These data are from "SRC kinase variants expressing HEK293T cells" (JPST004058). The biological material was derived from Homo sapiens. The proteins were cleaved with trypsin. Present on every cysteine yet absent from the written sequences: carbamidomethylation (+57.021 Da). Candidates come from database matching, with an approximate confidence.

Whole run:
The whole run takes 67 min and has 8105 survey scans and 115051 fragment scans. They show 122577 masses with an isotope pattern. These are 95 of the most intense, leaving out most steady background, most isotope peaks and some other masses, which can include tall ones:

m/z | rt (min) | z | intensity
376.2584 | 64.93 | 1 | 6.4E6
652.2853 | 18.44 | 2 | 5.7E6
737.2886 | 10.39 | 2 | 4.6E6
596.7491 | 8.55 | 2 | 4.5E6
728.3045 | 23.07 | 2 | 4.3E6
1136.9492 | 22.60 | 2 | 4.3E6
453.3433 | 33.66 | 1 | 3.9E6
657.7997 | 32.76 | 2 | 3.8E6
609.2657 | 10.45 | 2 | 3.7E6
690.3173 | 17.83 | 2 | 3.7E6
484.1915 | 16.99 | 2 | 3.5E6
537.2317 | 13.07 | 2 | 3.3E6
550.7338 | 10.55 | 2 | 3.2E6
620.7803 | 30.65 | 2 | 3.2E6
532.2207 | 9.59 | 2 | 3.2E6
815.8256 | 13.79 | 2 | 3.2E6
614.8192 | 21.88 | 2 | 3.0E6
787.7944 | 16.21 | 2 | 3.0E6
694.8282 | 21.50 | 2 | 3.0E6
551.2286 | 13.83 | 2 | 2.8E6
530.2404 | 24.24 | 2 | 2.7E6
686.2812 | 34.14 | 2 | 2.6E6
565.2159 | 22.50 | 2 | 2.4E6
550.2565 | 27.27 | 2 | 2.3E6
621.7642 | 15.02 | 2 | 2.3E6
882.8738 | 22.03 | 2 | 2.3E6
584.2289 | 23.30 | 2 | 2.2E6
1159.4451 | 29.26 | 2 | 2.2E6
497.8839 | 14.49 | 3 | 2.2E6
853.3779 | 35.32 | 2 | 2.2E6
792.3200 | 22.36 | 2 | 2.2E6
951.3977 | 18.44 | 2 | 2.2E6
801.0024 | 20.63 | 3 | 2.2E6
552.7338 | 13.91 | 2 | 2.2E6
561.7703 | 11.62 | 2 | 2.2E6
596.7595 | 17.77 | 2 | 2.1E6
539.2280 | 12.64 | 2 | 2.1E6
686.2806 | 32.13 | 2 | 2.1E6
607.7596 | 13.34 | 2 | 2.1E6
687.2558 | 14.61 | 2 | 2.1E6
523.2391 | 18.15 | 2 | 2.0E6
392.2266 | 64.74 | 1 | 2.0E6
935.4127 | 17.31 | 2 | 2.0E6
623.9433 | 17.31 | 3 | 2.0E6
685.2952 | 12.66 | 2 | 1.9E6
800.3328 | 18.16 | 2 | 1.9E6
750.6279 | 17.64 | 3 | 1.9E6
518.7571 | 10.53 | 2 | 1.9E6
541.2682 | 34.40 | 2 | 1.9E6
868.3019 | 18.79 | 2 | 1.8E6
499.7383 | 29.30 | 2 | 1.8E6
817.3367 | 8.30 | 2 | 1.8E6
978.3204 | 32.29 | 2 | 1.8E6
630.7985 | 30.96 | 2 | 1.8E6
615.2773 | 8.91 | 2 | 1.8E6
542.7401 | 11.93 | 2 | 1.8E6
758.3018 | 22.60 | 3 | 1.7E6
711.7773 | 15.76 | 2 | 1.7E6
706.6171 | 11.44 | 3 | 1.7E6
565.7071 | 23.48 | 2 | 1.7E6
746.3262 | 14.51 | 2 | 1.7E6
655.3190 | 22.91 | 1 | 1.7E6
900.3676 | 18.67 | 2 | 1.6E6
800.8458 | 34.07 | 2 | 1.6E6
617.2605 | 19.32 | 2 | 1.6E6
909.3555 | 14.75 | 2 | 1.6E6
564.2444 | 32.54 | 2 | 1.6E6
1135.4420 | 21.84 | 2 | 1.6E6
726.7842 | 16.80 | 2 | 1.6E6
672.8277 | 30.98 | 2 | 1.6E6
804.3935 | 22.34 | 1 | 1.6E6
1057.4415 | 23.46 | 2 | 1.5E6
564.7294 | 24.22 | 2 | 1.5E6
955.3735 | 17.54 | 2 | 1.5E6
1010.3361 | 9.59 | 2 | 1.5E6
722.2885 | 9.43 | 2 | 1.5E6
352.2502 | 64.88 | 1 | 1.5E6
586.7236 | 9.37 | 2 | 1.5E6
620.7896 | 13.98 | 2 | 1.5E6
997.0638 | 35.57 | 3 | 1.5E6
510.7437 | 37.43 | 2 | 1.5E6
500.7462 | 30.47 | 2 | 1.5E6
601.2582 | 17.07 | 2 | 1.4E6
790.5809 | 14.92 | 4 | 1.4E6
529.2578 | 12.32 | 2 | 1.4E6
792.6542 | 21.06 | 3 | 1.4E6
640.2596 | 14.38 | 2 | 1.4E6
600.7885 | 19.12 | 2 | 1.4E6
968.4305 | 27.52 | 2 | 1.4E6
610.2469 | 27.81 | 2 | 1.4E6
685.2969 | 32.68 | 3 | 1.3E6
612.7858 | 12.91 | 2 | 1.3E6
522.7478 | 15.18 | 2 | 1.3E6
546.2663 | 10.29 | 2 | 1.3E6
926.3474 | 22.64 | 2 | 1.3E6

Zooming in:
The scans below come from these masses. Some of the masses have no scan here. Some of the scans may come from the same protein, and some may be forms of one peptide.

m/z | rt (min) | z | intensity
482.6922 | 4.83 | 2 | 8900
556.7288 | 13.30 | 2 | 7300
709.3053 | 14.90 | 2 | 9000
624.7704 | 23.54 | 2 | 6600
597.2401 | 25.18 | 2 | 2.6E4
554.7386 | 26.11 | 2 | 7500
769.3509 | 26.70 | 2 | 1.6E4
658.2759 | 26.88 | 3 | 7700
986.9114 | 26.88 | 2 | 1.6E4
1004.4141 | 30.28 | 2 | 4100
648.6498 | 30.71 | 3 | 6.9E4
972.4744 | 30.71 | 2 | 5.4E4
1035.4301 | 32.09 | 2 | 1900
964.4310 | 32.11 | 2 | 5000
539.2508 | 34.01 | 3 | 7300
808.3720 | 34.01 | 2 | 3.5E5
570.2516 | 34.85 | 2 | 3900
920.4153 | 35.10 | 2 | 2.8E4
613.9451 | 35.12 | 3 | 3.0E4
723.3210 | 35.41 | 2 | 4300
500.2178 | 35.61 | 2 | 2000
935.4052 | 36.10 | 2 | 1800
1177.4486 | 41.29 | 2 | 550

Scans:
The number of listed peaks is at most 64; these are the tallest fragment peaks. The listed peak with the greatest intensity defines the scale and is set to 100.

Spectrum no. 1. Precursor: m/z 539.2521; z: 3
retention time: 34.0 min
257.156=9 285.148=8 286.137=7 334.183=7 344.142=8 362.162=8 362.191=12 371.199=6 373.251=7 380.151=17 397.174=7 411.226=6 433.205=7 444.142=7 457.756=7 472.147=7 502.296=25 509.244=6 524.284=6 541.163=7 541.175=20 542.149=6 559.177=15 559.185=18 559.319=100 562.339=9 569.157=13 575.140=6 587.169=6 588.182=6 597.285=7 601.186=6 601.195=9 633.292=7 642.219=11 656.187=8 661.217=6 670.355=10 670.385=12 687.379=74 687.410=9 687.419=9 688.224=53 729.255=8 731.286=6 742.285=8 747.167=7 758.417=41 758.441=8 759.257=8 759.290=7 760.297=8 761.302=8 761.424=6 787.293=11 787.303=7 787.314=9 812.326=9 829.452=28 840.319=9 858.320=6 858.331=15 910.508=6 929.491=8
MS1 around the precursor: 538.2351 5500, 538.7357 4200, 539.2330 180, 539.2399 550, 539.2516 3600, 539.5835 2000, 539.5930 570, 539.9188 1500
Assignments:
286.137	internal-GEV
371.199	y7-NH3++
373.251	y3
472.147	internal-LY(+79.97)D
502.296	y4
541.175	b4-H2O
559.177	b4
559.319	y5
601.195	internal-LY(+79.97)DE
670.355	y6-NH3
687.379	y6
688.224	b5
758.417	y7
787.293	b6
829.452	y8
840.319	b7-H2O
858.331	b7
910.508	y9-H2O
Peptide matches: {"SLY(+79.97)DEVAAQGEVVR": 0.98}
Protein: Bifunctional glutamate/proline--tRNA ligase (EPRS1, P07814)

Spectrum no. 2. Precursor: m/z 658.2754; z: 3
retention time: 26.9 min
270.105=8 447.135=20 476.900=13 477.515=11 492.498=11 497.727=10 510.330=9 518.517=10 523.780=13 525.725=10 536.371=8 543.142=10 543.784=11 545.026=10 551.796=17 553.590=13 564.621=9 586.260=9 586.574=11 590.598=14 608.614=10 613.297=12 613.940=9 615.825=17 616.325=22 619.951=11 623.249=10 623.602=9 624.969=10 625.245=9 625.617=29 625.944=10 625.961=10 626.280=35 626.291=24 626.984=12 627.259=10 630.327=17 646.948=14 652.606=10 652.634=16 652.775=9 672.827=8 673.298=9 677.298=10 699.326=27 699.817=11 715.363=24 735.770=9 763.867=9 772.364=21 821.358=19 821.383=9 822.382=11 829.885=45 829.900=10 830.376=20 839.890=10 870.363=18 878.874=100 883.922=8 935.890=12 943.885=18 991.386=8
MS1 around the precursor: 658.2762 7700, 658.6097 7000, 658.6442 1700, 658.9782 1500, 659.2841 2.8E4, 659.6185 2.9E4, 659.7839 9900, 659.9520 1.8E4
Assignments:
447.135	b4
551.796	y9++
615.825	y11++
616.325	y11++ iso1
625.617	precursor-H3PO4+++
652.606	precursor-NH3+++
699.326	y12++
772.364	y14-H3PO4++
821.358	y14++
829.885	y15-H3PO4++
870.363	y15-NH3++
878.874	y15++
Peptide matches: {"SEDDES(+79.97)GAGELTREELR": 0.90}
Protein: DNA replication licensing factor MCM7 (MCM7, P33993)

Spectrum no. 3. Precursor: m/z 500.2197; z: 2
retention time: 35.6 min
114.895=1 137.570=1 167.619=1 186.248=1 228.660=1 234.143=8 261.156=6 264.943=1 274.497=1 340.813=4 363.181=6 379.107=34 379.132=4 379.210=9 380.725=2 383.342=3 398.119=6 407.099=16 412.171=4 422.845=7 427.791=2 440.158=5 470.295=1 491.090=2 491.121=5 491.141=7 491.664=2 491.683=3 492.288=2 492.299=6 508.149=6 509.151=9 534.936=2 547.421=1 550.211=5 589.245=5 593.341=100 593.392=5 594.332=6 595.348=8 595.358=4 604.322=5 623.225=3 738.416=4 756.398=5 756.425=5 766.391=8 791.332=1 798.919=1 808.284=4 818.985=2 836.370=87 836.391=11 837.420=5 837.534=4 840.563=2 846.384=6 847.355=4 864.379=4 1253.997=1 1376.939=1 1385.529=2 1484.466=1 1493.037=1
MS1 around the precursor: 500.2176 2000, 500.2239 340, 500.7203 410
Assignments:
379.107	a2
379.210	y3
407.099	b2
492.288	y4
508.149	b3
593.341	y5
836.370	y6
Peptide matches: {"YY(+79.97)TLFGR": 0.90, "Y(+79.97)YTLFGR": 0.05}
These differ only in where the modification sits.
Protein: Bifunctional glutamate/proline--tRNA ligase (EPRS1, P07814)

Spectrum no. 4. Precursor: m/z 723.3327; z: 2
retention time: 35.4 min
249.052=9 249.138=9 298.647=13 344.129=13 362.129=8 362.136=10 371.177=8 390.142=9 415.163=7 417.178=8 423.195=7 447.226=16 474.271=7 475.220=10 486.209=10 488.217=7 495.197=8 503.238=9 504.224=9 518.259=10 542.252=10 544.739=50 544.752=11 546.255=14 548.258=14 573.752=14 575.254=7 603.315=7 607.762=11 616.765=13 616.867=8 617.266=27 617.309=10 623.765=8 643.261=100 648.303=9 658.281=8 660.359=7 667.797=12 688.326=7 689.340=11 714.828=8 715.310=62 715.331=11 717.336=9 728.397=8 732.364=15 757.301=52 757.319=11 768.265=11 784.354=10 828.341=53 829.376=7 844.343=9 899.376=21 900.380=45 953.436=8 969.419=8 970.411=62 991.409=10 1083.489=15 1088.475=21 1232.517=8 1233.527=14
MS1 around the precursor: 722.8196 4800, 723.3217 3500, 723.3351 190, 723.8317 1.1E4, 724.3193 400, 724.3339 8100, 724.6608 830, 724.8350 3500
Assignments:
542.252	y10++
643.261	y5
757.301	y6
784.354	b8-NH3
828.341	y7
899.376	y8
900.380	y8 iso1
970.411	y9
1083.489	y10
Peptide matches: {"CSILAAANPAY(+79.97)GR isolated at M+2": 0.99}
Protein: DNA replication licensing factor MCM7 (MCM7, P33993)

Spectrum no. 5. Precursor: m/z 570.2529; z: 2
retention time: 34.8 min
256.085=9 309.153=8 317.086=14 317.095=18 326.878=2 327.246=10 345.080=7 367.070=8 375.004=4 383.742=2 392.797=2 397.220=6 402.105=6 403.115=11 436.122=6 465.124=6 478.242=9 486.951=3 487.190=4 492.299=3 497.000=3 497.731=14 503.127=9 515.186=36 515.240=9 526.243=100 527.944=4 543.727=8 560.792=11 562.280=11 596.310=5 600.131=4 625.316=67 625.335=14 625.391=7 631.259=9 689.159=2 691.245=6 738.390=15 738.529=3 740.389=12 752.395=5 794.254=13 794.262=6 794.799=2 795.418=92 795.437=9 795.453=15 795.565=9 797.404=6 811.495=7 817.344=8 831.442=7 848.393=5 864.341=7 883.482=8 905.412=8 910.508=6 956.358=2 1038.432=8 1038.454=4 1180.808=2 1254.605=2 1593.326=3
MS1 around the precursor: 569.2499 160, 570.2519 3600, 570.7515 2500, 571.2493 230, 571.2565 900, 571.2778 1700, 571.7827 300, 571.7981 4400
Assignments:
317.086	a2
345.080	b2
402.105	b3
487.190	a4
515.186	b4
526.243	y4
625.316	y5
738.390	y6
795.418	y7
1038.454	y8
Peptide matches: {"TY(+79.97)GLVGYMR": 0.99}
Protein: NEDD8-activating enzyme E1 regulatory subunit (NAE1, Q13564)

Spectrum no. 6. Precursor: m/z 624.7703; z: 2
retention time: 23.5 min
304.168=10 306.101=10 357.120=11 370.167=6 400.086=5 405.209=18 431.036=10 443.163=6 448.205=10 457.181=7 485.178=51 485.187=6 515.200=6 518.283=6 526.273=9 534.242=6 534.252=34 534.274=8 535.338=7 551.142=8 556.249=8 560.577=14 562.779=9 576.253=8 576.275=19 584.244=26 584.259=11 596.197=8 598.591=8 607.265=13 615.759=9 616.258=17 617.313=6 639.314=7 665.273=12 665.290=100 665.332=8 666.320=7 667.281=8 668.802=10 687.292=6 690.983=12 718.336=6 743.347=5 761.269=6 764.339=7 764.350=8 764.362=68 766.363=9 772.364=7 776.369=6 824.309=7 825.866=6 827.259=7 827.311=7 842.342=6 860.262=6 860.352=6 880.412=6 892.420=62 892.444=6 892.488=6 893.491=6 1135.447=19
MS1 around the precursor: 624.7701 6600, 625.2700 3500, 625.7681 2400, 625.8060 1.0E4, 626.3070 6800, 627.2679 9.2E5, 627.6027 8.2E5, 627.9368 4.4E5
Assignments:
357.120	b2
405.209	y3
457.181	a3
485.178	b3
534.252	y4
556.249	a4
584.244	b4
615.759	precursor-H2O++
616.258	precursor-NH3++
665.290	y5
764.362	y6
827.311	b6-NH3
892.420	y7
1135.447	y8
Peptide matches: {"LY(+79.97)QVMETER": 0.99}
Protein: Serine/threonine-protein kinase SIK3 (SIK3, Q9Y2K2)

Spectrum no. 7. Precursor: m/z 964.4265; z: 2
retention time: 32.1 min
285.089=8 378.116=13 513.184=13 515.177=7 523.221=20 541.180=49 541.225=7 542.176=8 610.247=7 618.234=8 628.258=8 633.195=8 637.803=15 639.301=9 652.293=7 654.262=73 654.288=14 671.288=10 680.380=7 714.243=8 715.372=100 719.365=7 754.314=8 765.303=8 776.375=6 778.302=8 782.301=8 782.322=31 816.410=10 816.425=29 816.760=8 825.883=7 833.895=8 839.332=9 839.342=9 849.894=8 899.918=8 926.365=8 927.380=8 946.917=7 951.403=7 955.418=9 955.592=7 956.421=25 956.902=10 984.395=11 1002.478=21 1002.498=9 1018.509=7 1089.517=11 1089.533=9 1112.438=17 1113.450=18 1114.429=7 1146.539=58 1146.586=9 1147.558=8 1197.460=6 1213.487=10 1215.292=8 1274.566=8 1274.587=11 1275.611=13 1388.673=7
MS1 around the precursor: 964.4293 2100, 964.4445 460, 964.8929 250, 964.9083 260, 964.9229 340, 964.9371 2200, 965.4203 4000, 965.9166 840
Assignments:
378.116	b3
513.184	a4
523.221	internal-MDYL
541.180	b4
637.803	y12++
654.262	b5
715.372	y6
782.322	b6
816.425	y7
839.342	b7
955.418	precursor-H2O++
1002.478	y9
1089.517	y10
1112.438	b10
1113.450	b10 iso1
1146.539	y11
1213.487	b11
1274.587	y12
Peptide matches: {"MMDYLQGSGETPQTDVR": 0.99}
Protein: Neutral alpha-glucosidase AB (GANAB, Q14697)

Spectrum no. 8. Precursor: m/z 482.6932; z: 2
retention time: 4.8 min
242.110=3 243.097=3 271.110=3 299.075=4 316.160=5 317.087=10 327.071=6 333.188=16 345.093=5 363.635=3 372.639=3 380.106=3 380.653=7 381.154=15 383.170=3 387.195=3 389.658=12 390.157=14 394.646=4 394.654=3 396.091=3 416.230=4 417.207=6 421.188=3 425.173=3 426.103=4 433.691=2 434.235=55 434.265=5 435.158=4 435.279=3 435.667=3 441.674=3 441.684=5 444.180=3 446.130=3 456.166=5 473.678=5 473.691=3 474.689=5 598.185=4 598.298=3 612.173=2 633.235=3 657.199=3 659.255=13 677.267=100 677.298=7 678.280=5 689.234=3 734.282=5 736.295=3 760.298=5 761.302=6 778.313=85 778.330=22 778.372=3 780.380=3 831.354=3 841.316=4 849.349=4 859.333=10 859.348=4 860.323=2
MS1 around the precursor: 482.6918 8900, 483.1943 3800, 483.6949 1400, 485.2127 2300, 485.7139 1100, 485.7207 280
Assignments:
316.160	y3-NH3
333.188	y3
380.653	y6-H2O++
389.658	y6++
417.207	y4-NH3
434.235	y4
446.130	internal-TY(+79.97)T
473.691	precursor-H2O++
659.255	y5-H2O
677.267	y5
760.298	y6-H2O
778.313	y6
849.349	y7
Peptide matches: {"DATY(+79.97)TSAR": 0.99}
Protein: DNA replication licensing factor MCM7 (MCM7, P33993)

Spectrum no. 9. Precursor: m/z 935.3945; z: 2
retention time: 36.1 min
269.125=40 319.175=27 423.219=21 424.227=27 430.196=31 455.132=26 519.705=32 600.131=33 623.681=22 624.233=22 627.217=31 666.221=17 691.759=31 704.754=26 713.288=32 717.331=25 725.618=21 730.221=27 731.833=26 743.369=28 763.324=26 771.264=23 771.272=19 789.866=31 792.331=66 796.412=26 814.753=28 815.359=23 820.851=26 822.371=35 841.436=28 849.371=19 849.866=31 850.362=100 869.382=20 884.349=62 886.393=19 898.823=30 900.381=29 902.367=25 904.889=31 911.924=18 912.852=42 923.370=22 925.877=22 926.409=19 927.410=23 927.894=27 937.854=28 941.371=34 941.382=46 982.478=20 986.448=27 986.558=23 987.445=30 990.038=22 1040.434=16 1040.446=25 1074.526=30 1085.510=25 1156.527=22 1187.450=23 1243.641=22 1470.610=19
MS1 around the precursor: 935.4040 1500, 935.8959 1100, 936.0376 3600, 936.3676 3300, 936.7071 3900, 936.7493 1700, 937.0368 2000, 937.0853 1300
Assignments:
269.125	b4-H2O
423.219	y3
455.132	internal-GGPY(+79.97)
627.217	b6
666.221	b7-H2O
771.272	b8
792.331	y13++
820.851	y14++
849.371	y15++
849.866	y15++ iso1
884.349	b9
923.370	b10-H2O
926.409	precursor-H2O++
941.382	b10
986.448	y8
987.445	y8 iso1
1040.446	b11
Peptide matches: {"ATGGPY(+79.97)GSLGVDYEFEK": 0.90}
Protein: Heat shock 70 kDa protein 12A (HSPA12A, O43301)

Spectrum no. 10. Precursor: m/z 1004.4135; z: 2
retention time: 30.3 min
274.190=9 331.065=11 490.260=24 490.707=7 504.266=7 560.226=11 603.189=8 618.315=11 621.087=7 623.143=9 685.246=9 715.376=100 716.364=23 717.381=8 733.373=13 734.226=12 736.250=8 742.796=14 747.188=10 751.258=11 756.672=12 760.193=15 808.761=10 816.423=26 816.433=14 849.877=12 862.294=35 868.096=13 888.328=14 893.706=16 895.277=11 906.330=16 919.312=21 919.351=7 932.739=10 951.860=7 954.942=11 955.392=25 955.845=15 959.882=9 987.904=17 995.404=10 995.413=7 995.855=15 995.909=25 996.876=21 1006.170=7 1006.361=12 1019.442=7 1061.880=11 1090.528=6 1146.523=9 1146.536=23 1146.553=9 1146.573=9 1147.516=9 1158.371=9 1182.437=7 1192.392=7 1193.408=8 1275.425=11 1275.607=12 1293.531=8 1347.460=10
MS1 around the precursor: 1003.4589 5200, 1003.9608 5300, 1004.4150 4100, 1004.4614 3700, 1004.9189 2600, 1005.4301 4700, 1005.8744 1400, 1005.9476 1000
Against scan 7, this peptide measures about 79.97 Da heavier. Shared peaks include scan 7's y6, y7 and y11. Moved by the same mass: scan 7's b5 to 734.226, b6 to 862.294, b7 to 919.312, b10 to 1192.392.
Assignments:
274.190	y2
490.260	y4
603.189	internal-MDY(+79.97)L
618.315	y5
715.376	y6
734.226	b5
816.423	y7
862.294	b6
919.312	b7
995.404	precursor-H2O++
995.909	precursor-NH3++
1006.361	b8
1146.536	y11
1192.392	b10
1275.425	b11-H2O
Peptide matches: {"MMDY(+79.97)LQGSGETPQTDVR": 0.99}
Protein: Neutral alpha-glucosidase AB (GANAB, Q14697)

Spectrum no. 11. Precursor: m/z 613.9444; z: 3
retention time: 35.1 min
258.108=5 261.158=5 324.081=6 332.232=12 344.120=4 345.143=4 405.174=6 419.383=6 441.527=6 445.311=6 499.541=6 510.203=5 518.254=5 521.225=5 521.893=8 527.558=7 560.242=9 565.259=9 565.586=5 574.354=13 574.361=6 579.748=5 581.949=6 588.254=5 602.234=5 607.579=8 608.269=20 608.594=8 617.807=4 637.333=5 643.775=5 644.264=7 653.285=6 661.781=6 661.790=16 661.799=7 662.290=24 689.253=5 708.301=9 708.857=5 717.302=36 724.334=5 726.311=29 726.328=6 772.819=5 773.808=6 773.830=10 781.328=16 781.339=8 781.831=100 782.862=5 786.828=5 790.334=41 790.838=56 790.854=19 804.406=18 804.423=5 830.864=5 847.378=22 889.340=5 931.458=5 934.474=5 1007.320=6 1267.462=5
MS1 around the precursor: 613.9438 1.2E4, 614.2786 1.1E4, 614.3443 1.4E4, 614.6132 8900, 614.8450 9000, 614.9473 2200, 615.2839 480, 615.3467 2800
Assignments:
258.108	internal-QE
261.158	b2
332.232	y3
405.174	internal-QEF
445.311	y4
518.254	b4
574.354	y5
579.748	y9-NH3++
588.254	y9++
608.269	precursor-NH3+++
653.285	y10-NH3++
661.790	y10++
662.290	y10++ iso1
717.302	y11-H2O++
726.311	y11++
781.328	y12-H2O++
781.831	y12-NH3++
790.334	y12++
790.838	y12++ iso1
804.406	y7
847.378	b13++
Peptide matches: {"FLQEFY(+79.97)QDDELGKK": 0.99}
Protein: DNA replication licensing factor MCM7 (MCM7, P33993)

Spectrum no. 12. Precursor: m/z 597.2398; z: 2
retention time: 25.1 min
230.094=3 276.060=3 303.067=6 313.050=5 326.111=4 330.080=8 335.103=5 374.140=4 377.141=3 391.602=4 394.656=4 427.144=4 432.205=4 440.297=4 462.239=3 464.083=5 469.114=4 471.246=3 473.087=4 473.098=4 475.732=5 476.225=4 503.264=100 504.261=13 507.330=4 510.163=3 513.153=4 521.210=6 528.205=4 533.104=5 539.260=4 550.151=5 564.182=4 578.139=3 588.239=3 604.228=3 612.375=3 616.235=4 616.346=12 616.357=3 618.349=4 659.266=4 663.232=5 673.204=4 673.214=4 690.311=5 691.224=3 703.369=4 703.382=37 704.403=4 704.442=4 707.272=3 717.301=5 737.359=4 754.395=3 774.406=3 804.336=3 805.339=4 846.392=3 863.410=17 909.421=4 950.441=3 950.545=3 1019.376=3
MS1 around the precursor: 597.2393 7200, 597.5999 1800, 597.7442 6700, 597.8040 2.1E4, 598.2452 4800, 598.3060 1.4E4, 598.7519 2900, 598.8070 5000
Assignments:
335.103	internal-SCS
432.205	y7++
473.087	b3-H2O
475.732	y8++
503.264	y4
578.139	b4
588.239	precursor-H2O++
616.346	y5
673.204	b5-H2O
691.224	b5
703.382	y6
846.392	y7-NH3
863.410	y7
950.441	y8
Peptide matches: {"Y(+79.97)SCSLPCVK": 0.99}
Protein: Box C/D snoRNA protein 1 (ZNHIT6, Q9NWK9)

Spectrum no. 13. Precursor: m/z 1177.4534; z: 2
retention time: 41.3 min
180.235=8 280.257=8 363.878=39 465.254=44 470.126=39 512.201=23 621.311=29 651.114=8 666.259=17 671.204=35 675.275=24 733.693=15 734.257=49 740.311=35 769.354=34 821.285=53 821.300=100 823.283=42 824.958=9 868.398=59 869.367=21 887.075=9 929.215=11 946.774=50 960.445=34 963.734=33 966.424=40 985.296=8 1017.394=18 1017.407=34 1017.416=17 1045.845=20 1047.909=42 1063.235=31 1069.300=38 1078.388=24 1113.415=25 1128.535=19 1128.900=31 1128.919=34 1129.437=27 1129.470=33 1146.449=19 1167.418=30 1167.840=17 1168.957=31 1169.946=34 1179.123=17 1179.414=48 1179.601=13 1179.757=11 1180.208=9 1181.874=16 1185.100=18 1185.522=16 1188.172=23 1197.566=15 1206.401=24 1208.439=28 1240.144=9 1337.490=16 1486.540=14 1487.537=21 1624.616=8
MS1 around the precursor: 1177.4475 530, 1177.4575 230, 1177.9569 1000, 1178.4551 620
Assignments:
465.254	b4
734.257	y5
740.311	b6
821.285	y6
1017.407	y8
1129.437	y9-NH3
1146.449	y9
1168.957	precursor-NH3++
1208.439	b9
1337.490	b10
1486.540	y11
1487.537	y11 iso1
Peptide matches: {"GFFICDQPY(+79.97)EPVSPY(+79.97)SCK": 0.90}
Protein: Bifunctional glutamate/proline--tRNA ligase (EPRS1, P07814)

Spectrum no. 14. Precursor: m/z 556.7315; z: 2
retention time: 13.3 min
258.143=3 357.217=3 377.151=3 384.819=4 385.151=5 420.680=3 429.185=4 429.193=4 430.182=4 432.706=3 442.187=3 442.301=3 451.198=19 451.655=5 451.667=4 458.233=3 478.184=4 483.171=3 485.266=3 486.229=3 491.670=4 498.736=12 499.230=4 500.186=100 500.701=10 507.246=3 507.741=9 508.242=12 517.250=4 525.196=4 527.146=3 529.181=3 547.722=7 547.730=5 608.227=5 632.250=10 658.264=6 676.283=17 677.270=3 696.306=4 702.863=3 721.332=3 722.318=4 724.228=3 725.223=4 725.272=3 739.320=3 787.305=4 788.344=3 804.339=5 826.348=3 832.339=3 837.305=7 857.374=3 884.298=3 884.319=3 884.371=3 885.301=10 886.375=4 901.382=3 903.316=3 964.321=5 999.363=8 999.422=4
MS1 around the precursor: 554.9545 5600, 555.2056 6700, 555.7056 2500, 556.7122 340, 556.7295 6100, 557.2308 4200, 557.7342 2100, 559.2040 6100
Assignments:
258.143	y2-H2O
451.198	y8-H3PO4++
451.655	y7++
491.670	y8-NH3++
500.186	y8++
507.741	precursor-H3PO4++
547.722	precursor-H2O++
676.283	y6-H3PO4
739.320	b7-H3PO4
804.339	y7-H3PO4
837.305	b7
884.298	y7-H2O
885.301	y7-NH3
901.382	y8-H3PO4
999.363	y8
Peptide matches: {"LPQTS(+79.97)DDEK": 0.60, "LPQT(+79.97)SDDEK": 0.35}
These differ only in where the modification sits.
Protein: SRA stem-loop-interacting RNA-binding protein, mitochondrial (SLIRP, Q9GZT3)

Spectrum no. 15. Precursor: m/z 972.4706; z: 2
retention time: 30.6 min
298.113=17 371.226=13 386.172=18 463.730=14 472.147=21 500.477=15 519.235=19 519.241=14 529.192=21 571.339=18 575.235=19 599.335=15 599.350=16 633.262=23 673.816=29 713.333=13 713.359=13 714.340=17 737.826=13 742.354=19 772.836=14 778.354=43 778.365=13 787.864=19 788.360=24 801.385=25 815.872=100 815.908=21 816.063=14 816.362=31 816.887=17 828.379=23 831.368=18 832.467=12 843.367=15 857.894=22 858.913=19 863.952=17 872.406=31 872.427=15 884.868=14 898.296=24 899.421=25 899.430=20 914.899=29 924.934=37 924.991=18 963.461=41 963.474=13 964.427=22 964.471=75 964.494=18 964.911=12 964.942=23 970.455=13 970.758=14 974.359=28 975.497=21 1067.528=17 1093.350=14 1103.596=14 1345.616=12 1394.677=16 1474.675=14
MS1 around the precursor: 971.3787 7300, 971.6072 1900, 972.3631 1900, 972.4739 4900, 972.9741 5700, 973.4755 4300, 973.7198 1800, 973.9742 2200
Assignments:
371.226	b4
472.147	internal-VEY(+79.97)
519.241	y5
599.335	b6
713.359	b13++
737.826	y13++
778.354	y8
815.872	y15++
872.406	y16++
899.421	b17++
963.461	precursor-H2O++
970.455	b8
1067.528	b9
1345.616	y12
1474.675	y13
Peptide matches: {"SLIGVEY(+79.97)KPVSATGAEDK": 0.99}
Protein: Bifunctional glutamate/proline--tRNA ligase (EPRS1, P07814)

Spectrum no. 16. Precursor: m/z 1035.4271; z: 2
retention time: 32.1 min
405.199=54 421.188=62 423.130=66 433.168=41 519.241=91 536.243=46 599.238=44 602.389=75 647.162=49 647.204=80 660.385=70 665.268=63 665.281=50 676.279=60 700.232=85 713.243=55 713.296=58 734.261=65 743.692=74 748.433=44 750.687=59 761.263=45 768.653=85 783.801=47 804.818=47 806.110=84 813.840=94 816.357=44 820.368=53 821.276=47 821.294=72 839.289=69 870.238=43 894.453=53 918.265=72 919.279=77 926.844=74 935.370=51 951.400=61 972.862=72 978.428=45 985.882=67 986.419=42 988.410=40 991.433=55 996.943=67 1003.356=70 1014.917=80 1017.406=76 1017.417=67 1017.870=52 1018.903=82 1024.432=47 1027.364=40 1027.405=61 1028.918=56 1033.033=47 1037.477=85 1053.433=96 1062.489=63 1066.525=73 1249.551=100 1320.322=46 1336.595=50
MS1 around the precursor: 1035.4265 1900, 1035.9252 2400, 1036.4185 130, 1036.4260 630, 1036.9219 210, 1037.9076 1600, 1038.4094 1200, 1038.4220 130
Assignments:
421.188	b3
734.261	y5
821.294	y6
986.419	precursor-H3PO4++
1017.406	y8
1053.433	b8
1249.551	b10
1336.595	b11
Peptide matches: {"FICDQPYEPVSPY(+79.97)SCK": 0.35}
Protein: Bifunctional glutamate/proline--tRNA ligase (EPRS1, P07814), if the peptide is right

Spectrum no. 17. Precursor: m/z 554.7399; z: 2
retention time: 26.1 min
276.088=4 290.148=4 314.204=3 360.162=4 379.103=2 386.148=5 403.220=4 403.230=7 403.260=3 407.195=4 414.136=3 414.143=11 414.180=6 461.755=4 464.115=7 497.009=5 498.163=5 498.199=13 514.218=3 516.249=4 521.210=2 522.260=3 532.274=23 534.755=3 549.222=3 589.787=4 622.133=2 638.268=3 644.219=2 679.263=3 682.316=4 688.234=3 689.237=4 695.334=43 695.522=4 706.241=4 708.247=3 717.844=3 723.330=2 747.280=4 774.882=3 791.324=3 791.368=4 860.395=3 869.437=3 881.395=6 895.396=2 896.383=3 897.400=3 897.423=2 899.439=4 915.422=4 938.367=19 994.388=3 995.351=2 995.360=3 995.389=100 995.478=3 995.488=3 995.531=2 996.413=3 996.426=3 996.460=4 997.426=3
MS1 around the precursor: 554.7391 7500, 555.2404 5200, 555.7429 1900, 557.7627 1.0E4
Assignments:
290.148	y2
386.148	a3
403.230	y3
414.143	b3
498.199	y7++
532.274	y4
688.234	b5-H2O
695.334	y5
938.367	y6
995.389	y7
Peptide matches: {"IGY(+79.97)YEIDR": 0.99}
Protein: Serine/threonine-protein kinase SIK3 (SIK3, Q9Y2K2)

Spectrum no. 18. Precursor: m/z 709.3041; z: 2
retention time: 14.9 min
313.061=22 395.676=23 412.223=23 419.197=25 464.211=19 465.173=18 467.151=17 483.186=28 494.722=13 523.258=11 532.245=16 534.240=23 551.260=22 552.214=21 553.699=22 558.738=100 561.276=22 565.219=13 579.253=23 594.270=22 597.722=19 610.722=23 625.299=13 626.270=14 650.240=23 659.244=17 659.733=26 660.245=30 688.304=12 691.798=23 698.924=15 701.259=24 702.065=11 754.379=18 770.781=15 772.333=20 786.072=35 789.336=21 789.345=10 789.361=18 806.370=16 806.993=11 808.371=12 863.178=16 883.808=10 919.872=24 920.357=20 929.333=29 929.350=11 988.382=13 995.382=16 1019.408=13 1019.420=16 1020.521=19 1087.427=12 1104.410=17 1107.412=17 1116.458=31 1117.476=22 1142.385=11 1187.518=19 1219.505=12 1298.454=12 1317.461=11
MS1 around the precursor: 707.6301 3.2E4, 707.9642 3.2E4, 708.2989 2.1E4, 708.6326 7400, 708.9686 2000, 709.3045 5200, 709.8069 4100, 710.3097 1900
Assignments:
412.223	y4-H2O
558.738	y10++
594.270	y11++
988.382	b9
1019.420	y9
1116.458	y10
1187.518	y11
Peptide matches: {"ETAPTSAY(+79.97)SSPAR": 0.75, "ETAPTSAYSS(+79.97)PAR": 0.10}
These differ only in where the modification sits.
Protein: Heat shock 70 kDa protein 12A (HSPA12A, O43301)

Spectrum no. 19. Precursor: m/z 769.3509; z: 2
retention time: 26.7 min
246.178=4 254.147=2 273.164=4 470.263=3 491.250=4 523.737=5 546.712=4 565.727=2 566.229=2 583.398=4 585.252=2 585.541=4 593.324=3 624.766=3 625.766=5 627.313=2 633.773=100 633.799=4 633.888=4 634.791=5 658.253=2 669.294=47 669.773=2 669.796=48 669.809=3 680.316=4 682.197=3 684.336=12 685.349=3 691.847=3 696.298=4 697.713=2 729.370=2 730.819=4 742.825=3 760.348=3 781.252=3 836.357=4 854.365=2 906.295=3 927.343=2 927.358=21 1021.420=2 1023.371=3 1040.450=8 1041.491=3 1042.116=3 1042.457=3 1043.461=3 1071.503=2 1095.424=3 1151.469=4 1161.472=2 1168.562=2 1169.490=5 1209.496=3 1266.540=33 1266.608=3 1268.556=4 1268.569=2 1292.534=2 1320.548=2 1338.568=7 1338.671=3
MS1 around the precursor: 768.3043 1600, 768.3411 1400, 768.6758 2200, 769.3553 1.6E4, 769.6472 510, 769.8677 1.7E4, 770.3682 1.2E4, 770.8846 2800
Assignments:
246.178	y2
254.147	b3-H2O
585.252	y9++
593.324	b6-H2O
624.766	y10-H2O++
627.313	y5
633.773	y10++
669.294	y11++
669.796	y11++ iso1
684.336	y6
696.298	b12++
760.348	precursor-H2O++
836.357	b7-H2O
854.365	b7
927.358	y7
1040.450	y8
1151.469	y9-H2O
1169.490	y9
1266.540	y10
1292.534	b11
1320.548	y11-NH3
Peptide matches: {"SIAPEIY(+79.97)GHEDVK": 0.99}
Protein: DNA replication licensing factor MCM7 (MCM7, P33993)

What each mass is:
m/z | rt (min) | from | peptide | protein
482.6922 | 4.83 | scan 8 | DATY(+79.97)TSAR | MCM7
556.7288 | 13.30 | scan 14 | LPQTS(+79.97)DDEK (site uncertain) | SLIRP
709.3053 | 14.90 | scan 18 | ETAPTSAY(+79.97)SSPAR (site uncertain) | HSPA12A
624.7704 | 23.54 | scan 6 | LY(+79.97)QVMETER | SIK3
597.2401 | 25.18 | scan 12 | Y(+79.97)SCSLPCVK | ZNHIT6
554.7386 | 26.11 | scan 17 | IGY(+79.97)YEIDR | SIK3
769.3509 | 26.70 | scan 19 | SIAPEIY(+79.97)GHEDVK | MCM7
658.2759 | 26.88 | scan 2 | SEDDES(+79.97)GAGELTREELR | MCM7
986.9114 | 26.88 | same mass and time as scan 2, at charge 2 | SEDDES(+79.97)GAGELTREELR | MCM7
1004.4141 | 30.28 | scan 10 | MMDY(+79.97)LQGSGETPQTDVR | GANAB
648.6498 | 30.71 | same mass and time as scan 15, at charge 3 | SLIGVEY(+79.97)KPVSATGAEDK | EPRS1
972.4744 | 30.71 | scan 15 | SLIGVEY(+79.97)KPVSATGAEDK | EPRS1
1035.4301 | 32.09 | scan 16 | FICDQPYEPVSPY(+79.97)SCK (only a guess) | EPRS1, if the peptide is right
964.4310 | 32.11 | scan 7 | MMDYLQGSGETPQTDVR | GANAB
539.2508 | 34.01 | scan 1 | SLY(+79.97)DEVAAQGEVVR | EPRS1
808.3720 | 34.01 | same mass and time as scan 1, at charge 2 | SLY(+79.97)DEVAAQGEVVR | EPRS1
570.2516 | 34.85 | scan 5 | TY(+79.97)GLVGYMR | NAE1
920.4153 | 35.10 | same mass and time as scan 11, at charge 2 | FLQEFY(+79.97)QDDELGKK | MCM7
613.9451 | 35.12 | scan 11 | FLQEFY(+79.97)QDDELGKK | MCM7
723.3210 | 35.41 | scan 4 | CSILAAANPAY(+79.97)GR isolated at M+2 | MCM7
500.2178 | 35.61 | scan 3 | YY(+79.97)TLFGR (site uncertain) | EPRS1
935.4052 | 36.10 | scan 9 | ATGGPY(+79.97)GSLGVDYEFEK | HSPA12A
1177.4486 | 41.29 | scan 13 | GFFICDQPY(+79.97)EPVSPY(+79.97)SCK | EPRS1

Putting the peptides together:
- Scans 1, 3, 13 and 15: 4 peptides of Bifunctional glutamate/proline--tRNA ligase (EPRS1, P07814). These scans cover residues 676-693, 825-838, 944-961 and 1504-1510 of its 1512 residues. Scan 16 may belong here too.
- Scans 2, 4, 8, 11 and 19: 5 peptides of DNA replication licensing factor MCM7 (MCM7, P33993). These scans cover residues 16-29, 309-325, 339-351, 482-494 and 597-604 of its 719 residues.
- Scans 6 and 17: 2 peptides of Serine/threonine-protein kinase SIK3 (SIK3, Q9Y2K2). These scans cover residues 63-70 and 128-136 of its 1321 residues.
- Scans 9 and 18: 2 peptides of Heat shock 70 kDa protein 12A (HSPA12A, O43301). These scans cover residues 14-26 and 341-357 of its 675 residues.